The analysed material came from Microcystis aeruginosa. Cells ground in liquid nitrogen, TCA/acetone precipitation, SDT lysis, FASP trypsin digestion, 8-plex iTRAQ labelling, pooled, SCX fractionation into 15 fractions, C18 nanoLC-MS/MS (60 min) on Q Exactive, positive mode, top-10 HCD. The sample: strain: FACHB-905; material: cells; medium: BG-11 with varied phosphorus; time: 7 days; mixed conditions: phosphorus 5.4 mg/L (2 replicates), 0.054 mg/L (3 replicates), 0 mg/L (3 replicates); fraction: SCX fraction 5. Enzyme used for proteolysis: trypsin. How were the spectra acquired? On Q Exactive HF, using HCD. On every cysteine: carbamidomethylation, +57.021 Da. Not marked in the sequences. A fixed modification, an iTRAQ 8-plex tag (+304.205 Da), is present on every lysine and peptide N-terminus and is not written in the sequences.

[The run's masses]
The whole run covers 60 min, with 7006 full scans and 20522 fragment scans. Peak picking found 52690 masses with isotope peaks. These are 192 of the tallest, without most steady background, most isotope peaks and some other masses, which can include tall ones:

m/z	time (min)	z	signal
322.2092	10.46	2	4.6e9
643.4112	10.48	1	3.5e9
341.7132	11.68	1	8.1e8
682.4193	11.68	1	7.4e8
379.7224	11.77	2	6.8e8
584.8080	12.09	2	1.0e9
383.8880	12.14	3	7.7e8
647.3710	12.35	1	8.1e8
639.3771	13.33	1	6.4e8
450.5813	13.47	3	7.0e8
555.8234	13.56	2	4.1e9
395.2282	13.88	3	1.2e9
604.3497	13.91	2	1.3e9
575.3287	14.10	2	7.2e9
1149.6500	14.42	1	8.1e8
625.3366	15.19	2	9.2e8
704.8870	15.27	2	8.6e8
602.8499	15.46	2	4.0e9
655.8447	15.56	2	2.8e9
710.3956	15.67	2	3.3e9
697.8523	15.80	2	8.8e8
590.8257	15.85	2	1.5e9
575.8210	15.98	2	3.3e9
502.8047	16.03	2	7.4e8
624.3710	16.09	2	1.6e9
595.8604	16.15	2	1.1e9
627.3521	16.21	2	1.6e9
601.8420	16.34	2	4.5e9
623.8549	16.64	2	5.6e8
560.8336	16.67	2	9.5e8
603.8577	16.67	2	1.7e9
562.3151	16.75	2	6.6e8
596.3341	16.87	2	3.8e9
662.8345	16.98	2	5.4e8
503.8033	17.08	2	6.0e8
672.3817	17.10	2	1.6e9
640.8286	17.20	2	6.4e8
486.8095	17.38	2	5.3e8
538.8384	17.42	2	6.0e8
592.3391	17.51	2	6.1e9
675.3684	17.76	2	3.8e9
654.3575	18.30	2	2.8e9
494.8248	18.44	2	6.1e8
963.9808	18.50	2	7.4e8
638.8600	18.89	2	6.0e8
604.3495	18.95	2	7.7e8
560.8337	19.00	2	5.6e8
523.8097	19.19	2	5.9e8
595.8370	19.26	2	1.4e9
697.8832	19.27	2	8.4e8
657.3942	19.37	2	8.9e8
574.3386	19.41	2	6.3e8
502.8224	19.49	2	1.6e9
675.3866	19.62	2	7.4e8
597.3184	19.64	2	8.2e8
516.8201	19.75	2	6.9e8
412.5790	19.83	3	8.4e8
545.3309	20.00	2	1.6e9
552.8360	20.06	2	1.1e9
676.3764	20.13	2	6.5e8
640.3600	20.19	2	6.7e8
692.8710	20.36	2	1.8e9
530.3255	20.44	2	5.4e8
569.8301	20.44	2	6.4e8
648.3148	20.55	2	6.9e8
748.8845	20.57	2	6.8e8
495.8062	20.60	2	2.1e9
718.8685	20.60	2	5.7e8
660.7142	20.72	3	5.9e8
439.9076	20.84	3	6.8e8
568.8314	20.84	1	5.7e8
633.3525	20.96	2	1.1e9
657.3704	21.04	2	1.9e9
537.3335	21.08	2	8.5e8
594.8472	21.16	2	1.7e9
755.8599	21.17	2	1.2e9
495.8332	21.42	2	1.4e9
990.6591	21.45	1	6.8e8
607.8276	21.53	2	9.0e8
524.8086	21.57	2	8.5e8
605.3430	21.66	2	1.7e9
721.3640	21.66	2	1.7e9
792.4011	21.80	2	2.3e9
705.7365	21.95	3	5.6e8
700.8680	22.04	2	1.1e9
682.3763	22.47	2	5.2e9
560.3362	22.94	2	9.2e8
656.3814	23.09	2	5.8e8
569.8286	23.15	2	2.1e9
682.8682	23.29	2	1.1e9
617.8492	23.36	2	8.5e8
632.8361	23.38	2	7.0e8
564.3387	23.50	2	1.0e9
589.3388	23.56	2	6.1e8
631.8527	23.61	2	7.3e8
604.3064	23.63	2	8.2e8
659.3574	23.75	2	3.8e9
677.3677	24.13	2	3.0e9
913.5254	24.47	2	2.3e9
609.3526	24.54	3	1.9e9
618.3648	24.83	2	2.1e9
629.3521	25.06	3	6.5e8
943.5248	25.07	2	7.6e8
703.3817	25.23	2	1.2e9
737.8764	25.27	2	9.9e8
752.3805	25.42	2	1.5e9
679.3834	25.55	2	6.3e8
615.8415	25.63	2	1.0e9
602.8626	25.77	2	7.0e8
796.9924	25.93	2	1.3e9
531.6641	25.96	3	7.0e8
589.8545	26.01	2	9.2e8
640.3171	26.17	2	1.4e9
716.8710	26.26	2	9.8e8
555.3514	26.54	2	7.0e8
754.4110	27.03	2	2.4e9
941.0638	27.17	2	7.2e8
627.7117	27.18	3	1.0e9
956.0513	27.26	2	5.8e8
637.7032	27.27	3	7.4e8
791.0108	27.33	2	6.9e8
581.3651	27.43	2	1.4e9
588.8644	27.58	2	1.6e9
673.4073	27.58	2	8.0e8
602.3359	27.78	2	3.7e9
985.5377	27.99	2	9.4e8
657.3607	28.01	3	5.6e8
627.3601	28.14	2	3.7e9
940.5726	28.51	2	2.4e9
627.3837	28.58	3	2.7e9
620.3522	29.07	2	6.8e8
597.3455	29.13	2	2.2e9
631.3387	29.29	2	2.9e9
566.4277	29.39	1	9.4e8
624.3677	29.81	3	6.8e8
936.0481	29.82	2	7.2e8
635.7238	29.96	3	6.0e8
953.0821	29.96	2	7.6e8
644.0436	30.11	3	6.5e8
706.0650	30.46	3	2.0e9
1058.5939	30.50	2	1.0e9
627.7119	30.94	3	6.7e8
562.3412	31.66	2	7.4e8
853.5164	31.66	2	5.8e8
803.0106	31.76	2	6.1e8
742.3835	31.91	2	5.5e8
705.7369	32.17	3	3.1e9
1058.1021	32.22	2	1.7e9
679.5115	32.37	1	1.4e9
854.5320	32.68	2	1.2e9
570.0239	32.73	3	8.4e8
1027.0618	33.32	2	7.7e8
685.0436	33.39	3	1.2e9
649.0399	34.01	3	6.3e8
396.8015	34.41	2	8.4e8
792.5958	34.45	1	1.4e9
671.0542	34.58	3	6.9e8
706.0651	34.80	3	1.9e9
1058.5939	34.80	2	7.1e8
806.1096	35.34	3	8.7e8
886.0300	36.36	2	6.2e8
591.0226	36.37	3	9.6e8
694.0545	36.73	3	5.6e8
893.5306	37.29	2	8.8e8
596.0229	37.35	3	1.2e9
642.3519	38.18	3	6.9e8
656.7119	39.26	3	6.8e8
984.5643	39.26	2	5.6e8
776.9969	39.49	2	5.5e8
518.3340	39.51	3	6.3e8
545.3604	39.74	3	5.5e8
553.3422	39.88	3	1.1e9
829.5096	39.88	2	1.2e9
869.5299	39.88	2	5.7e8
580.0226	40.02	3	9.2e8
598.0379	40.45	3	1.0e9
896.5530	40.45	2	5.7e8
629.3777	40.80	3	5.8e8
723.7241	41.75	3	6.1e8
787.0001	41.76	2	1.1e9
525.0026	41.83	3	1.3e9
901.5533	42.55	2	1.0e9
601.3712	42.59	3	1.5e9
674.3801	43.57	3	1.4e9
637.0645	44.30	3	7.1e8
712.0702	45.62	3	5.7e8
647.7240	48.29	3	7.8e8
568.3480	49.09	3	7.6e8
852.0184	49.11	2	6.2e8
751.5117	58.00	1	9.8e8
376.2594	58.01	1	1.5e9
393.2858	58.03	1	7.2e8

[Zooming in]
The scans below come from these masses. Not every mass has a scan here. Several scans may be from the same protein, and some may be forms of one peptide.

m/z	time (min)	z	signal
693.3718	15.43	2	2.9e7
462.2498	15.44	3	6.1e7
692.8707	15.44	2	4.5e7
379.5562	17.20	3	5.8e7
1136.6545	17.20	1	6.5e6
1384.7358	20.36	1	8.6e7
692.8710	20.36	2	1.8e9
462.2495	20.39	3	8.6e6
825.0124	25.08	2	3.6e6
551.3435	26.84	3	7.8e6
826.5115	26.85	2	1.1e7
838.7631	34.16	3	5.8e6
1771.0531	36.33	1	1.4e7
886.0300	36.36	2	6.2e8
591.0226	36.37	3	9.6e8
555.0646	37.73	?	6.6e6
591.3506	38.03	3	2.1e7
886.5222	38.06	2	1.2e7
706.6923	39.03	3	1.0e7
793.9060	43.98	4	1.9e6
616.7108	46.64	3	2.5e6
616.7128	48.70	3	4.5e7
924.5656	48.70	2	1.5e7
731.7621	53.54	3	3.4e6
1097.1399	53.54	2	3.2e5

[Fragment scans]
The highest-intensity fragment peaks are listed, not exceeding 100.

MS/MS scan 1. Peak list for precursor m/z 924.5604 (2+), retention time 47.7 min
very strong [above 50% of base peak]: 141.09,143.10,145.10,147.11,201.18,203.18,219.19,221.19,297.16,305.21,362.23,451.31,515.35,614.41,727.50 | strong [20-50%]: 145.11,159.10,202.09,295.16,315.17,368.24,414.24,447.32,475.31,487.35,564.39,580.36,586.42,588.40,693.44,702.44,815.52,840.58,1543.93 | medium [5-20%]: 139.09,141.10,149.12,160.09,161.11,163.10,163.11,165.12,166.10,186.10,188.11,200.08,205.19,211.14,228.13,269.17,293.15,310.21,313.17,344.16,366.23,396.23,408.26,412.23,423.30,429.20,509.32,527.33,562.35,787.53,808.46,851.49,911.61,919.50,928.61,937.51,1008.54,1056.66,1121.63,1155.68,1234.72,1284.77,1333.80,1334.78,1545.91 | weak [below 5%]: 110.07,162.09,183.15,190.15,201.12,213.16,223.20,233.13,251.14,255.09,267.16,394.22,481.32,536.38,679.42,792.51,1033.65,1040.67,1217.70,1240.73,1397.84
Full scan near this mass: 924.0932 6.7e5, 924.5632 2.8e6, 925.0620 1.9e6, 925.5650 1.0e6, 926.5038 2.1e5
Labelled peaks:
ion	m/z
y1	451.31
y2	580.36
y3	693.44
y4	808.46
y5	937.51
y6	1008.54
y7	1121.63
y8	1234.72
y9	1333.80
b2	515.35
b3	614.41
b4	727.50
b5	840.58
b6	911.61
b7	1040.67
b8	1155.68
b10	1397.84
y2-H2O	562.35
y5-H2O	919.50
y8-NH3	1217.70
a2	487.35
a3	586.42
whole tag	305.21
Rank 1: PLVIIAEDIEK
Est. probability: 99%
Protein: Chaperonin GroEL (groEL1, B0JUI2)

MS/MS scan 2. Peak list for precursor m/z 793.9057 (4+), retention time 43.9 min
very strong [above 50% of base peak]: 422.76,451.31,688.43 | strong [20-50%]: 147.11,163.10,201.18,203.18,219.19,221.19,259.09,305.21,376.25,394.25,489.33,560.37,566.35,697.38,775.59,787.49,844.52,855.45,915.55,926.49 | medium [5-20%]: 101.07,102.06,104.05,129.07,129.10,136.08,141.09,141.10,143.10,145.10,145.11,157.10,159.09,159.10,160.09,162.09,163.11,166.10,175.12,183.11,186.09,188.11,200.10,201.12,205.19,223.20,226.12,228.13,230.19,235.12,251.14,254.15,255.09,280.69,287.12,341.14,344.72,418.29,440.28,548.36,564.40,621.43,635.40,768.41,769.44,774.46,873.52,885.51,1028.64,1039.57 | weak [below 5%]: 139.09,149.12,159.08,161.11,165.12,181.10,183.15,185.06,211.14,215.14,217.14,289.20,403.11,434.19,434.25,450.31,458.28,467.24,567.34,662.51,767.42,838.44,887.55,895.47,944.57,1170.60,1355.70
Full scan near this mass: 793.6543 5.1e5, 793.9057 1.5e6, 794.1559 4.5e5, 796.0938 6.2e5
Labelled peaks:
ion	m/z
y1	451.31
y2	566.35
y3	697.38
y4	768.41
y5	855.45
y6	926.49
y7	1039.57
y8	1170.60
y10	1355.70
b1	376.25
b2	489.33
b3	560.37
b4	688.43
b5	787.49
b6	844.52
b7	915.55
b8	1028.64
internal VGA	228.13
internal GN(deam)DD	403.11
imm Q	101.07
imm E	102.06
imm M	104.05
whole tag	305.21
Rank 1: AIAQVGAISAGN(deam)DDEVGQMIASAMDK via the M+1 peak
Est. probability: 85%
Close rivals: another sequence or form (15%)
Protein: Chaperonin GroEL (groEL1, B0JUI2)

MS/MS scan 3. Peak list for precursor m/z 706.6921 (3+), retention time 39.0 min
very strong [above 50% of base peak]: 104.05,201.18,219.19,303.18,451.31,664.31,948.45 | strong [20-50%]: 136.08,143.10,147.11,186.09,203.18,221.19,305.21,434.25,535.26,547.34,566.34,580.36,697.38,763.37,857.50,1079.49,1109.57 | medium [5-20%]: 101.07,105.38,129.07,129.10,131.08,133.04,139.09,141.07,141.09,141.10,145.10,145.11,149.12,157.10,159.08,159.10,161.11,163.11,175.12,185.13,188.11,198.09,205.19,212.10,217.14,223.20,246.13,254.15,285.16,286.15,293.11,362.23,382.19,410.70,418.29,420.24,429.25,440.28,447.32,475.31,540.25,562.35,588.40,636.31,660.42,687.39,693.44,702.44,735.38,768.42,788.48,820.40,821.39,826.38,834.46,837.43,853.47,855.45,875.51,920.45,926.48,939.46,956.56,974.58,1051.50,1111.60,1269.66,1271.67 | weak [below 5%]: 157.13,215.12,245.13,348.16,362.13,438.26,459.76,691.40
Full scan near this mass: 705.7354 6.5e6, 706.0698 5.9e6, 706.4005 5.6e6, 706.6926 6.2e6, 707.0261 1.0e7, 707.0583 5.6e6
Labelled peaks:
ion	m/z
y1	451.31
y2	566.34
y3	697.38
y4	768.42
y5	855.45
y6	926.48
b1	420.24
b2	535.26
b3	664.31
b4	763.37
b5	820.40
b6	948.45
b7	1079.49
a3	636.31
a4	735.38
a6	920.45
a7	1051.50
imm Q	101.07
imm M	104.05
whole tag	305.21
Rank 1: DDEVGQMIASAMDK
Est. probability: 99%
Protein: Chaperonin GroEL (groEL1, B0JUI2)

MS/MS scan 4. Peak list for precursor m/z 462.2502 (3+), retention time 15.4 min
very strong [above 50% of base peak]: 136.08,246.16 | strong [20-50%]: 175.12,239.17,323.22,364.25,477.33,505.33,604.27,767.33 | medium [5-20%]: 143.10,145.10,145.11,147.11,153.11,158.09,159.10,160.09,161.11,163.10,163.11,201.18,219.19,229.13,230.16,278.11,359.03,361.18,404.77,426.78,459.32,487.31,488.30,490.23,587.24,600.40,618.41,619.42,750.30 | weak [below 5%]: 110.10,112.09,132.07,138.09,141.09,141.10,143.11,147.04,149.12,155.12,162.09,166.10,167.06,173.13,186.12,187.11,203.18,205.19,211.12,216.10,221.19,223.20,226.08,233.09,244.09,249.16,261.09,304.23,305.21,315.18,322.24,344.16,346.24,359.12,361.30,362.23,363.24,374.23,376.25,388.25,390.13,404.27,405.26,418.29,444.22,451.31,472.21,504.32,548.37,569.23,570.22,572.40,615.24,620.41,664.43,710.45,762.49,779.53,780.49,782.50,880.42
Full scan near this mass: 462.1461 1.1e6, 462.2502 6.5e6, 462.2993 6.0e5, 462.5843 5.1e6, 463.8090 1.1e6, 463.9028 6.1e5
Labelled peaks:
ion	m/z
y1	175.12
y2	246.16
y3	361.18
y4	490.23
y5	604.27
y6	767.33
y7	880.42
b2	505.33
b3	618.41
y1-NH3	158.09
y2-NH3	229.13
y3-NH3	344.16
y4-H2O	472.21
y5-NH3	587.24
y6-NH3	750.30
b2-H2O	487.31
b3-H2O	600.40
a1	364.25
a2	477.33
internal NE-CO	216.10
internal NE-H2O	226.08
internal NE	244.09
internal YN	278.11
internal NED	359.12
imm R-NH3	112.09
imm Y	136.08
Rank 1: SIIYNEDAR
Est. probability: 99%
Protein: Chaperonin GroEL (groEL1, B0JUI2)

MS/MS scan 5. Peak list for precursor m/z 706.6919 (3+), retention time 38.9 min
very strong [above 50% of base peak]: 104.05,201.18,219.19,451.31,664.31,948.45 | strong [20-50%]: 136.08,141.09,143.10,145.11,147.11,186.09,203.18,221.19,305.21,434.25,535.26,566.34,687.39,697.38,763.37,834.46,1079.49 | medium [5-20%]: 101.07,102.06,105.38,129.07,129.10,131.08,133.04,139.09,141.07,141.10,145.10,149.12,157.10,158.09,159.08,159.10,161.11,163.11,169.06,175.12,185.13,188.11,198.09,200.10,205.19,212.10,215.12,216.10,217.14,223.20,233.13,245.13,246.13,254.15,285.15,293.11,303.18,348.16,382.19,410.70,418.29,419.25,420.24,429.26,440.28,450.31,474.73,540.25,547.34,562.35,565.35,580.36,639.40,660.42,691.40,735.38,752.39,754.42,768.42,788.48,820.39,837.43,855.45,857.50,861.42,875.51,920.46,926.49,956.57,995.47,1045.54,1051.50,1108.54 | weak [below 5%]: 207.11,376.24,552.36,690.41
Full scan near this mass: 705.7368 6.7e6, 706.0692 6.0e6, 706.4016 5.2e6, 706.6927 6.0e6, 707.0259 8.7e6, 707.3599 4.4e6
The same precursor as scan 3 and at about the same time. Shared peaks include scan 3's b6, b7, y1, y2, y3, y4, y5 and y6.
Labelled peaks:
ion	m/z
y1	451.31
y2	566.34
y3	697.38
y4	768.42
y5	855.45
y6	926.49
b1	420.24
b2	535.26
b3	664.31
b4	763.37
b5	820.39
b6	948.45
b7	1079.49
a4	735.38
a6	920.46
a7	1051.50
internal VGQ	285.15
imm Q	101.07
imm E	102.06
imm M	104.05
whole tag	305.21
Rank 1: DDEVGQMIASAMDK
Est. probability: 99%
Protein: Chaperonin GroEL (groEL1, B0JUI2)

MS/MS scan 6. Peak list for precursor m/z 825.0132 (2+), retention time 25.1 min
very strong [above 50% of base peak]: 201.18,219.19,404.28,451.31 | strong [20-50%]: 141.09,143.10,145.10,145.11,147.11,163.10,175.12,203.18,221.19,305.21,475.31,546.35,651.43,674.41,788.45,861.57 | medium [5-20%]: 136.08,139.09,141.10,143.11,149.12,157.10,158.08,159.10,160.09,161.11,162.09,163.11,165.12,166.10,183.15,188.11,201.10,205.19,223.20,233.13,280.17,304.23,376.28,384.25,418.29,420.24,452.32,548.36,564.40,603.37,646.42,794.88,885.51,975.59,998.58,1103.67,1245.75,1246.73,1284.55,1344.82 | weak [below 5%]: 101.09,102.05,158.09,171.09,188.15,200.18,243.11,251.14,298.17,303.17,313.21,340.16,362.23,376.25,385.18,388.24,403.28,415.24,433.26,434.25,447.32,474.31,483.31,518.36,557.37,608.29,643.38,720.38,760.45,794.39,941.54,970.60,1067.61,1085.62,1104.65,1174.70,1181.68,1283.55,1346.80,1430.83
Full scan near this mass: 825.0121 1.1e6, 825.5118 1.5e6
Labelled peaks:
ion	m/z
y1	451.31
y2	564.40
y3	651.43
y5	861.57
y8	1103.67
y9	1174.70
y10	1245.75
b1	404.28
b2	475.31
b3	546.35
b4	603.37
b5	674.41
b6	788.45
b7	885.51
b8	998.58
b9	1085.62
b9-H2O	1067.61
b10-NH3	1181.68
a1	376.28
a2	447.32
a3	518.36
a5	646.42
a6	760.45
a8	970.60
internal GAN	243.11
internal PIS-H2O	280.17
internal PIS	298.17
internal GANP	340.16
whole tag	305.21
Rank 1: VAAGANPISLK
Est. probability: 99%
Protein: Chaperonin GroEL (groEL1, B0JUI2)

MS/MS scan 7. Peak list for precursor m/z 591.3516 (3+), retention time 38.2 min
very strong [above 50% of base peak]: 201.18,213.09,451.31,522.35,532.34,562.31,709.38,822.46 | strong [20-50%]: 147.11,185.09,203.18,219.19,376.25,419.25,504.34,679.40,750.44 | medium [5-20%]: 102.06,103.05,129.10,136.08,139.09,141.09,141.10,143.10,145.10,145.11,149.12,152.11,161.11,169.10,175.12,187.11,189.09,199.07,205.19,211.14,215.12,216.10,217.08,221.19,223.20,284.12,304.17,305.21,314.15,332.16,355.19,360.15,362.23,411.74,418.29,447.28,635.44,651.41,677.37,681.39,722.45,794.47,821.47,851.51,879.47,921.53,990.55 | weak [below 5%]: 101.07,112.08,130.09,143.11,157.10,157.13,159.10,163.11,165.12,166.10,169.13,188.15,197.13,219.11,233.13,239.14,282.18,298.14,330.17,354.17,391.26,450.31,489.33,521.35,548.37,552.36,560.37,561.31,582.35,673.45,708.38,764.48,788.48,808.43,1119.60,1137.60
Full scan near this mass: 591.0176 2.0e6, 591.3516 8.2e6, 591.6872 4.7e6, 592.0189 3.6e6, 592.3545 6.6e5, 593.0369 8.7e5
Labelled peaks:
ion	m/z
y1	451.31
y2	522.35
y3	635.44
y4	764.48
y5	851.51
y7 2+	532.34
b1	376.25
b2	447.28
b3	562.31
b4	709.38
b5	822.46
b6	921.53
b8	1137.60
y2-H2O	504.34
b7-H2O	990.55
b8-H2O	1119.60
a4	681.39
a5	794.47
internal SQ(deam)I	330.17
Rank 1: AADFLVSQ(deam)IAK
Est. probability: 99%
Protein: Chaperonin GroEL (groEL1, B0JUI2)

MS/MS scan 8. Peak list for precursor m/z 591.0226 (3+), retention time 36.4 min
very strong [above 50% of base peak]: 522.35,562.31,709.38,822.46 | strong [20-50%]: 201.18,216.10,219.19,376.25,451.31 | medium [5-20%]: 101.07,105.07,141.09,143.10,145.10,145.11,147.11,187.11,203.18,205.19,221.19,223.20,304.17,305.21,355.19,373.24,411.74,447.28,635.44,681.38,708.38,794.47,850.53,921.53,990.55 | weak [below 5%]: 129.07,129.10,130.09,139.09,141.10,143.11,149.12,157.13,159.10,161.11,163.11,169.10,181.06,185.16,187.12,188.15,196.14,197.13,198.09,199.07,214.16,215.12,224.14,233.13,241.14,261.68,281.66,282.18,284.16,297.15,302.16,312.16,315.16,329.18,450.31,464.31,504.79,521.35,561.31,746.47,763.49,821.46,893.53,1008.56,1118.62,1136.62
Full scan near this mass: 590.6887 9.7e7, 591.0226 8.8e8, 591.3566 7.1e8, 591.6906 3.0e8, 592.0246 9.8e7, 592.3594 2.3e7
Relative to scan 7, the neutral mass is about 0.99 Da lighter. Shared peaks include that scan's b2, b3, b4, b5, b6, y1, y2 and y3. Shifted by that mass: that scan's b8 to 1136.62, y4 to 763.49, y5 to 850.53.
Labelled peaks:
ion	m/z
y1	451.31
y2	522.35
y2 2+	261.68
y3	635.44
y4	763.49
y5	850.53
b1	376.25
b2	447.28
b3	562.31
b4	709.38
b5	822.46
b6	921.53
b7	1008.56
b8	1136.62
y4-NH3	746.47
b7-H2O	990.55
b8-H2O	1118.62
a4	681.38
a5	794.47
a6	893.53
internal VS-H2O	169.10
internal VS	187.11
internal SQ-H2O	198.09
internal SQ	216.10
internal VSQ-H2O	297.15
internal VSQ	315.16
internal SQI	329.18
imm Q	101.07
whole tag	305.21
Rank 1: AADFLVSQIAK
Est. probability: 99%
Protein: Chaperonin GroEL (groEL1, B0JUI2)

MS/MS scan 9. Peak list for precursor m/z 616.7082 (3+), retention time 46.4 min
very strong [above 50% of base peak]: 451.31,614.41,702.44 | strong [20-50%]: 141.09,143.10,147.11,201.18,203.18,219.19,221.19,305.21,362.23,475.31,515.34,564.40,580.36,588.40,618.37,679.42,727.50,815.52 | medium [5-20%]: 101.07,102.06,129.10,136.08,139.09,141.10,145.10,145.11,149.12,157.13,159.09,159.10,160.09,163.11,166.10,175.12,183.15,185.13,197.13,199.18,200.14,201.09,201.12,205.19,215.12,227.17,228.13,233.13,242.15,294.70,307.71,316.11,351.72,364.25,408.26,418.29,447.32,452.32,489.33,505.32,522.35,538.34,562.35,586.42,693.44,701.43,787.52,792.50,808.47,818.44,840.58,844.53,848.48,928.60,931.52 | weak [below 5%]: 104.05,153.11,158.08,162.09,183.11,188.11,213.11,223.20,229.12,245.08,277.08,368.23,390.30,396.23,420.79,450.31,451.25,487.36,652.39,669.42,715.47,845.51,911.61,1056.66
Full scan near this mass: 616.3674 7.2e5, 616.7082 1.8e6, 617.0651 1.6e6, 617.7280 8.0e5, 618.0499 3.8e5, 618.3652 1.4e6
The same neutral mass as scan 1, at another charge. The peaks in common include that scan's b3, b4, b5, b6, y1, y2, y3 and y4.
Labelled peaks:
ion	m/z
y1	451.31
y2	580.36
y3	693.44
y4	808.47
b2	515.34
b3	614.41
b4	727.50
b5	840.58
b6	911.61
y2-H2O	562.35
a2	487.36
a3	586.42
imm E	102.06
whole tag	305.21
Rank 1: PLVIIAEDIEK
Est. probability: 90%
Protein: Chaperonin GroEL (groEL1, B0JUI2)

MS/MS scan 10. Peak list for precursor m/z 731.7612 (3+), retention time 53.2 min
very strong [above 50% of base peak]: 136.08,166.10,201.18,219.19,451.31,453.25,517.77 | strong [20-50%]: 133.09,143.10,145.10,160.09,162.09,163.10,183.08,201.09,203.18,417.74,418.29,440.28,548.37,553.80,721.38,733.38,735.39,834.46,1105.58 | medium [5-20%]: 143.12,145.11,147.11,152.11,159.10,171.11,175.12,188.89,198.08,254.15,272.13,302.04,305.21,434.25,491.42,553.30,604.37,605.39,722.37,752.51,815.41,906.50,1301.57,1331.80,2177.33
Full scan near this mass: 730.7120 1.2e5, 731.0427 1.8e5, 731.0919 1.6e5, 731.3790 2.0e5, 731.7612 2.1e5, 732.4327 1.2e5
Labelled peaks:
ion	m/z
y1	451.31
y2	548.37
y3	605.39
b4	721.38
b5	834.46
b8	1105.58
whole tag	305.21
Rank 1: GMDLLAEAVAVTLGPK
Est. probability: 90%
Protein: Chaperonin GroEL (groEL1, B0JUI2)

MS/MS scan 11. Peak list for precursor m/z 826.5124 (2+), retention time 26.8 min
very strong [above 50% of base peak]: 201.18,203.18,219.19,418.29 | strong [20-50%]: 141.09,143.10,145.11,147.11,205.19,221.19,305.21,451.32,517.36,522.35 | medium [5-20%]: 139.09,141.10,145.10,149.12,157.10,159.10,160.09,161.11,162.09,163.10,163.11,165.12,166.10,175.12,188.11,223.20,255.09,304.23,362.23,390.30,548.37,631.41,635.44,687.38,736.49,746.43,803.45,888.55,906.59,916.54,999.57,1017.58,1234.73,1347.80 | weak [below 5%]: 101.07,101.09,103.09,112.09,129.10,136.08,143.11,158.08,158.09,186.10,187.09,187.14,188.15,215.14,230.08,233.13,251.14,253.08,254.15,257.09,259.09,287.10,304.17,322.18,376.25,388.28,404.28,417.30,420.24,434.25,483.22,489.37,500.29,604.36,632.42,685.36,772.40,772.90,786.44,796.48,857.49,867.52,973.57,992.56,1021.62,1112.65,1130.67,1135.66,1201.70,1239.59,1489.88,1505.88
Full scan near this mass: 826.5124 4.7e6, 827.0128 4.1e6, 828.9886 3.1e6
Labelled peaks:
ion	m/z
y1	451.32
y2	522.35
y3	635.44
y4	736.49
y6	906.59
y7	1021.62
y8	1135.66
y9	1234.73
b1	418.29
b2	517.36
b3	631.41
b4	746.43
b5	803.45
b6	916.54
b7	1017.58
b8	1130.67
b9	1201.70
b7-H2O	999.57
b8-H2O	1112.65
a1	390.30
a2	489.37
a6	888.55
internal NDG	287.10
whole tag	305.21
Rank 1: IVNDGITIAK
Est. probability: 99%
Protein: Chaperonin GroEL (groEL1, B0JUI2)

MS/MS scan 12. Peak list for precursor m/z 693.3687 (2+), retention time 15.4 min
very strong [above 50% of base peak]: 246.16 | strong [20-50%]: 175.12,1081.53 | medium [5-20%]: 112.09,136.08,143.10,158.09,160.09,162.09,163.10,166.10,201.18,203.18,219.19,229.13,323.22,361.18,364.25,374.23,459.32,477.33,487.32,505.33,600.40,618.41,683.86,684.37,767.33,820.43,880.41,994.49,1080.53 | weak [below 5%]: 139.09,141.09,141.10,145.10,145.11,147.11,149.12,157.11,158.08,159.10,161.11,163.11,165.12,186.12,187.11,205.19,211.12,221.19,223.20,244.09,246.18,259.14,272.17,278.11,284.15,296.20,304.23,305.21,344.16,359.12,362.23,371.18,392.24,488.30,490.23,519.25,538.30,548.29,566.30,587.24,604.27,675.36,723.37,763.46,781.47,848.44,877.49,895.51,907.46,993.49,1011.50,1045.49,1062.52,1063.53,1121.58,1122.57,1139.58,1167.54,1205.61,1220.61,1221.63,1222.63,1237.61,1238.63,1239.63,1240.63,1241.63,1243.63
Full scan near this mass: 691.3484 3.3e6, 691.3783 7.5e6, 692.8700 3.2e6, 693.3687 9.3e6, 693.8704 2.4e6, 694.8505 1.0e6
Labelled peaks:
ion	m/z
y1	175.12
y2	246.16
y3	361.18
y4	490.23
y5	604.27
y6	767.33
y7	880.41
y8	993.49
b1	392.24
b2	505.33
b3	618.41
b4	781.47
b5	895.51
b7	1139.58
y1-H2O	157.11
y1-NH3	158.09
y2-NH3	229.13
y3-NH3	344.16
y5-NH3	587.24
b2-H2O	487.32
b3-H2O	600.40
b4-H2O	763.46
b5-H2O	877.49
b7-H2O	1121.58
b7-NH3	1122.57
a1	364.25
a2	477.33
parent-H2O 2+	683.86
parent-NH3 2+	684.37
internal NE	244.09
internal YN	278.11
internal NED	359.12
imm R-NH3	112.09
imm Y	136.08
whole tag	305.21
y8 M+1	994.49
Rank 1: SIIYNEDAR via the M+1 peak
Est. probability: 99%
Protein: Chaperonin GroEL (groEL1, B0JUI2)

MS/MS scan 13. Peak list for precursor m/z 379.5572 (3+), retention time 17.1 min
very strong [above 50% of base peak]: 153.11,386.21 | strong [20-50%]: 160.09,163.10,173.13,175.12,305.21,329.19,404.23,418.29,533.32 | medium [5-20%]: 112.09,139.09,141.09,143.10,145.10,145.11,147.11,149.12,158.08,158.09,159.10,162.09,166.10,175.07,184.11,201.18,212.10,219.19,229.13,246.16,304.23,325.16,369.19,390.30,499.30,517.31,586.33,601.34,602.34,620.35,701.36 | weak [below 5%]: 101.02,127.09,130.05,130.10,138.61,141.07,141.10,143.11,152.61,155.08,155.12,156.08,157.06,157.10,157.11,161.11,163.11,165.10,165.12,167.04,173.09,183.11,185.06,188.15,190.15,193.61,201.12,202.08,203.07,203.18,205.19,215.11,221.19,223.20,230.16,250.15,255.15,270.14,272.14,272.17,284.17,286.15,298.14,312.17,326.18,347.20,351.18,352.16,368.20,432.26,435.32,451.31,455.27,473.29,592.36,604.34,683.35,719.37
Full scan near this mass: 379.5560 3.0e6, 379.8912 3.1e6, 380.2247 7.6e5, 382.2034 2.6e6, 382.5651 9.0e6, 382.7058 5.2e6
Labelled peaks:
ion	m/z
y1	175.12
y2	246.16
y3	347.20
y4	404.23
y5	517.31
y6	604.34
y7	719.37
b1	418.29
b2	533.32
b3	620.35
y1-H2O	157.11
y1-NH3	158.09
y2-NH3	229.13
y3-H2O	329.19
y3-H2O 2+	165.10
y4-H2O	386.21
y4-H2O 2+	193.61
y5-H2O	499.30
y5-H2O 2+	250.15
y6-H2O	586.33
y7-H2O	701.36
y7-H2O 2+	351.18
b3-H2O	602.34
a1	390.30
a3	592.36
imm R-NH3	112.09
Rank 1: IDSLGTAR
Est. probability: 99%
Protein: Chaperonin GroEL (groEL1, B0JUI2)

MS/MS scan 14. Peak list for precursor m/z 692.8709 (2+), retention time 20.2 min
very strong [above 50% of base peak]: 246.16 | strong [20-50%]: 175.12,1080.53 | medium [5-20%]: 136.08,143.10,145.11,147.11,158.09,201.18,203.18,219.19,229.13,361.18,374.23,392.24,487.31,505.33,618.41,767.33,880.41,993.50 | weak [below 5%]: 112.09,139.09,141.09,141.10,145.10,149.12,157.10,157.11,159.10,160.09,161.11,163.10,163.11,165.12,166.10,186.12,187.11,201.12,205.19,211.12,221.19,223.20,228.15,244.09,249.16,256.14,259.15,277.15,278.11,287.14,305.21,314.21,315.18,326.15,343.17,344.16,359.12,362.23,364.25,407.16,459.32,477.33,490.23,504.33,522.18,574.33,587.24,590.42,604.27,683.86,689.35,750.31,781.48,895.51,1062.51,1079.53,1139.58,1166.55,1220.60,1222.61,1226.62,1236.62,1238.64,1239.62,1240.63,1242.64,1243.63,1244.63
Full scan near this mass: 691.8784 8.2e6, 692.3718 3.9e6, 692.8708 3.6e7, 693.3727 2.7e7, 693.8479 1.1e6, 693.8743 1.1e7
The same neutral mass as scan 4, at another charge, but 5 min later. The peaks in common include that scan's b3, y1, y2, y3, y4, y5, y6 and y7.
Labelled peaks:
ion	m/z
y1	175.12
y2	246.16
y3	361.18
y4	490.23
y5	604.27
y6	767.33
y7	880.41
y8	993.50
b1	392.24
b2	505.33
b3	618.41
b4	781.48
b5	895.51
b7	1139.58
y1-H2O	157.11
y1-NH3	158.09
y2-H2O	228.15
y2-NH3	229.13
y3-H2O	343.17
y3-NH3	344.16
y5-NH3	587.24
y6-NH3	750.31
b2-H2O	487.31
a1	364.25
a2	477.33
a3	590.42
parent-H2O 2+	683.86
internal NE	244.09
internal IY-CO	249.16
internal IY	277.15
internal YN	278.11
internal NED	359.12
internal YNE	407.16
internal YNED	522.18
imm R-NH3	112.09
imm Y	136.08
Rank 1: SIIYNEDAR
Est. probability: 99%
Protein: Chaperonin GroEL (groEL1, B0JUI2)

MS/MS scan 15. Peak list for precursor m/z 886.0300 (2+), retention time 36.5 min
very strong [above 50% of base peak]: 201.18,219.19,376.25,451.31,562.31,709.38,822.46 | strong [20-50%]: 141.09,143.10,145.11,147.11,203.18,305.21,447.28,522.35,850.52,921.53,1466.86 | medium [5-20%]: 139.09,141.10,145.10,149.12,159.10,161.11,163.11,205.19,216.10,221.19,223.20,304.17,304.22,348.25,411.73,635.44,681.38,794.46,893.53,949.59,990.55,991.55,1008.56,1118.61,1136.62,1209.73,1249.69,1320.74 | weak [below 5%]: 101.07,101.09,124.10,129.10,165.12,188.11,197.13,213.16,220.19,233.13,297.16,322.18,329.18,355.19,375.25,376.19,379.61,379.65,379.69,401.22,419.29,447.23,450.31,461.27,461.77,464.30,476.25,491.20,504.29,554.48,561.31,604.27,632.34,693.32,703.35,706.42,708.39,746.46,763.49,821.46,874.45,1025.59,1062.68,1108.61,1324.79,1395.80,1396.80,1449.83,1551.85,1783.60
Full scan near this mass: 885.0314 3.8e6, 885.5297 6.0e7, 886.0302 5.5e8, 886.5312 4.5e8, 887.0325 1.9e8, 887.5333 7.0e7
The same neutral mass as scan 8, in a different charge state and at about the same time. Recurring here: scan 8's b6, b7, b8, y1, y2, y3, y4 and y5.
Labelled peaks:
ion	m/z
y1	451.31
y2	522.35
y3	635.44
y4	763.49
y5	850.52
y6	949.59
y7	1062.68
y8	1209.73
y10	1395.80
b1	376.25
b2	447.28
b3	562.31
b4	709.38
b5	822.46
b6	921.53
b7	1008.56
b8	1136.62
b9	1249.69
b10	1320.74
y4-NH3	746.46
b7-H2O	990.55
b8-H2O	1118.61
a1	348.25
a2	419.29
a4	681.38
a5	794.46
a6	893.53
internal LV	213.16
internal SQ	216.10
internal SQI	329.18
imm Q	101.07
whole tag	305.21
b7-H2O M+1	991.55
Rank 1: AADFLVSQIAK
Est. probability: 99%
Protein: Chaperonin GroEL (groEL1, B0JUI2)

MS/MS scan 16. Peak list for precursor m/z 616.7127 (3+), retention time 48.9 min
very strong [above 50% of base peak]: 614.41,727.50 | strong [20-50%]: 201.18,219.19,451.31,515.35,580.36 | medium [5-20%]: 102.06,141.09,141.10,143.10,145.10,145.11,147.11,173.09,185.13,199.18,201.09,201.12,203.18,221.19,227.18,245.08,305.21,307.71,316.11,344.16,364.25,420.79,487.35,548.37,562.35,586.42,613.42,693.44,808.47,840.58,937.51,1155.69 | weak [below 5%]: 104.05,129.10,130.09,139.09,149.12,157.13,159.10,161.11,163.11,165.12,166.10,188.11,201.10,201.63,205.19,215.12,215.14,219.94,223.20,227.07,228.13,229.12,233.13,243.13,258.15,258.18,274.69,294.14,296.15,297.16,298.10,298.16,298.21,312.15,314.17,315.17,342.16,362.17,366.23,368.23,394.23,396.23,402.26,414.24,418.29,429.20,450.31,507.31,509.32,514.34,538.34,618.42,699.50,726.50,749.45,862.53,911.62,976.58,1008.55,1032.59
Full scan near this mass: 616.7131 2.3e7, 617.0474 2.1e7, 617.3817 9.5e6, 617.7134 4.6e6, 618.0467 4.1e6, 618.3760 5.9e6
The same neutral mass as scan 1, at another charge. Recurring here: that scan's b6, b8, y1, y2, y3, y4, y5 and y6.
Labelled peaks:
ion	m/z
y1	451.31
y2	580.36
y3	693.44
y4	808.47
y5	937.51
y6	1008.55
b1	402.26
b2	515.35
b3	614.41
b4	727.50
b5	840.58
b6	911.62
b8	1155.69
y2-H2O	562.35
y4-NH3 2+	396.23
a2	487.35
a3	586.42
a4	699.50
internal IA-CO	157.13
internal AE-CO	173.09
internal IA	185.13
internal II-CO	199.18
internal AE	201.09
internal DI-CO	201.12
internal IE-CO	215.14
internal ED-H2O	227.07
internal II	227.18
internal DI	229.12
internal IE	243.13
internal ED	245.08
internal AED-H2O	298.10
internal IIA	298.21
internal IAE	314.17
internal AED	316.11
internal IAED	429.20
imm E	102.06
whole tag	305.21
Rank 1: PLVIIAEDIEK
Est. probability: 99%
Protein: Chaperonin GroEL (groEL1, B0JUI2)

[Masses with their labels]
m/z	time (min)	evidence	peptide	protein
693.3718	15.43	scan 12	SIIYNEDAR via the M+1 peak	groEL1
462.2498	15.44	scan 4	SIIYNEDAR	groEL1
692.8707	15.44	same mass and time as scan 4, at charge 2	SIIYNEDAR	groEL1
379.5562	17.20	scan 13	IDSLGTAR	groEL1
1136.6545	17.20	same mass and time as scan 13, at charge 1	IDSLGTAR	groEL1
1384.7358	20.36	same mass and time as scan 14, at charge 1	SIIYNEDAR	groEL1
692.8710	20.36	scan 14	SIIYNEDAR	groEL1
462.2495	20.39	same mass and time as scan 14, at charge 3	SIIYNEDAR	groEL1
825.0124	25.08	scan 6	VAAGANPISLK	groEL1
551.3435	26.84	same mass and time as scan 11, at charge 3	IVNDGITIAK	groEL1
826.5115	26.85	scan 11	IVNDGITIAK	groEL1
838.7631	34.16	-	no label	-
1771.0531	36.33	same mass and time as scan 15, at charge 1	AADFLVSQIAK	groEL1
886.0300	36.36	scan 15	AADFLVSQIAK	groEL1
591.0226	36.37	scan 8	AADFLVSQIAK	groEL1
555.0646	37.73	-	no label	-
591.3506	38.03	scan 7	AADFLVSQ(deam)IAK	groEL1
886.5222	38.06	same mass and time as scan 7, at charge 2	AADFLVSQ(deam)IAK	groEL1
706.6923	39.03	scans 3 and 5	DDEVGQMIASAMDK	groEL1
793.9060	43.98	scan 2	AIAQVGAISAGN(deam)DDEVGQMIASAMDK via the M+1 peak	groEL1
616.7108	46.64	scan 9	PLVIIAEDIEK	groEL1
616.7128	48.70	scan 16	PLVIIAEDIEK	groEL1
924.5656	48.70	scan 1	PLVIIAEDIEK	groEL1
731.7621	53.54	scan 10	GMDLLAEAVAVTLGPK	groEL1
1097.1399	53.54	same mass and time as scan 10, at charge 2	GMDLLAEAVAVTLGPK	groEL1

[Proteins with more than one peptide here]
- Scans 1, 2, 3, 4, 5, 6, 7, 8, 9, 10, 11, 12, 13, 14, 15 and 16: 9 peptides of Chaperonin GroEL (groEL1, B0JUI2). These scans cover residues 4-12, 18-33, 48-57, 106-116, 122-132, 142-167, 245-255 and 313-320 of its 541 residues.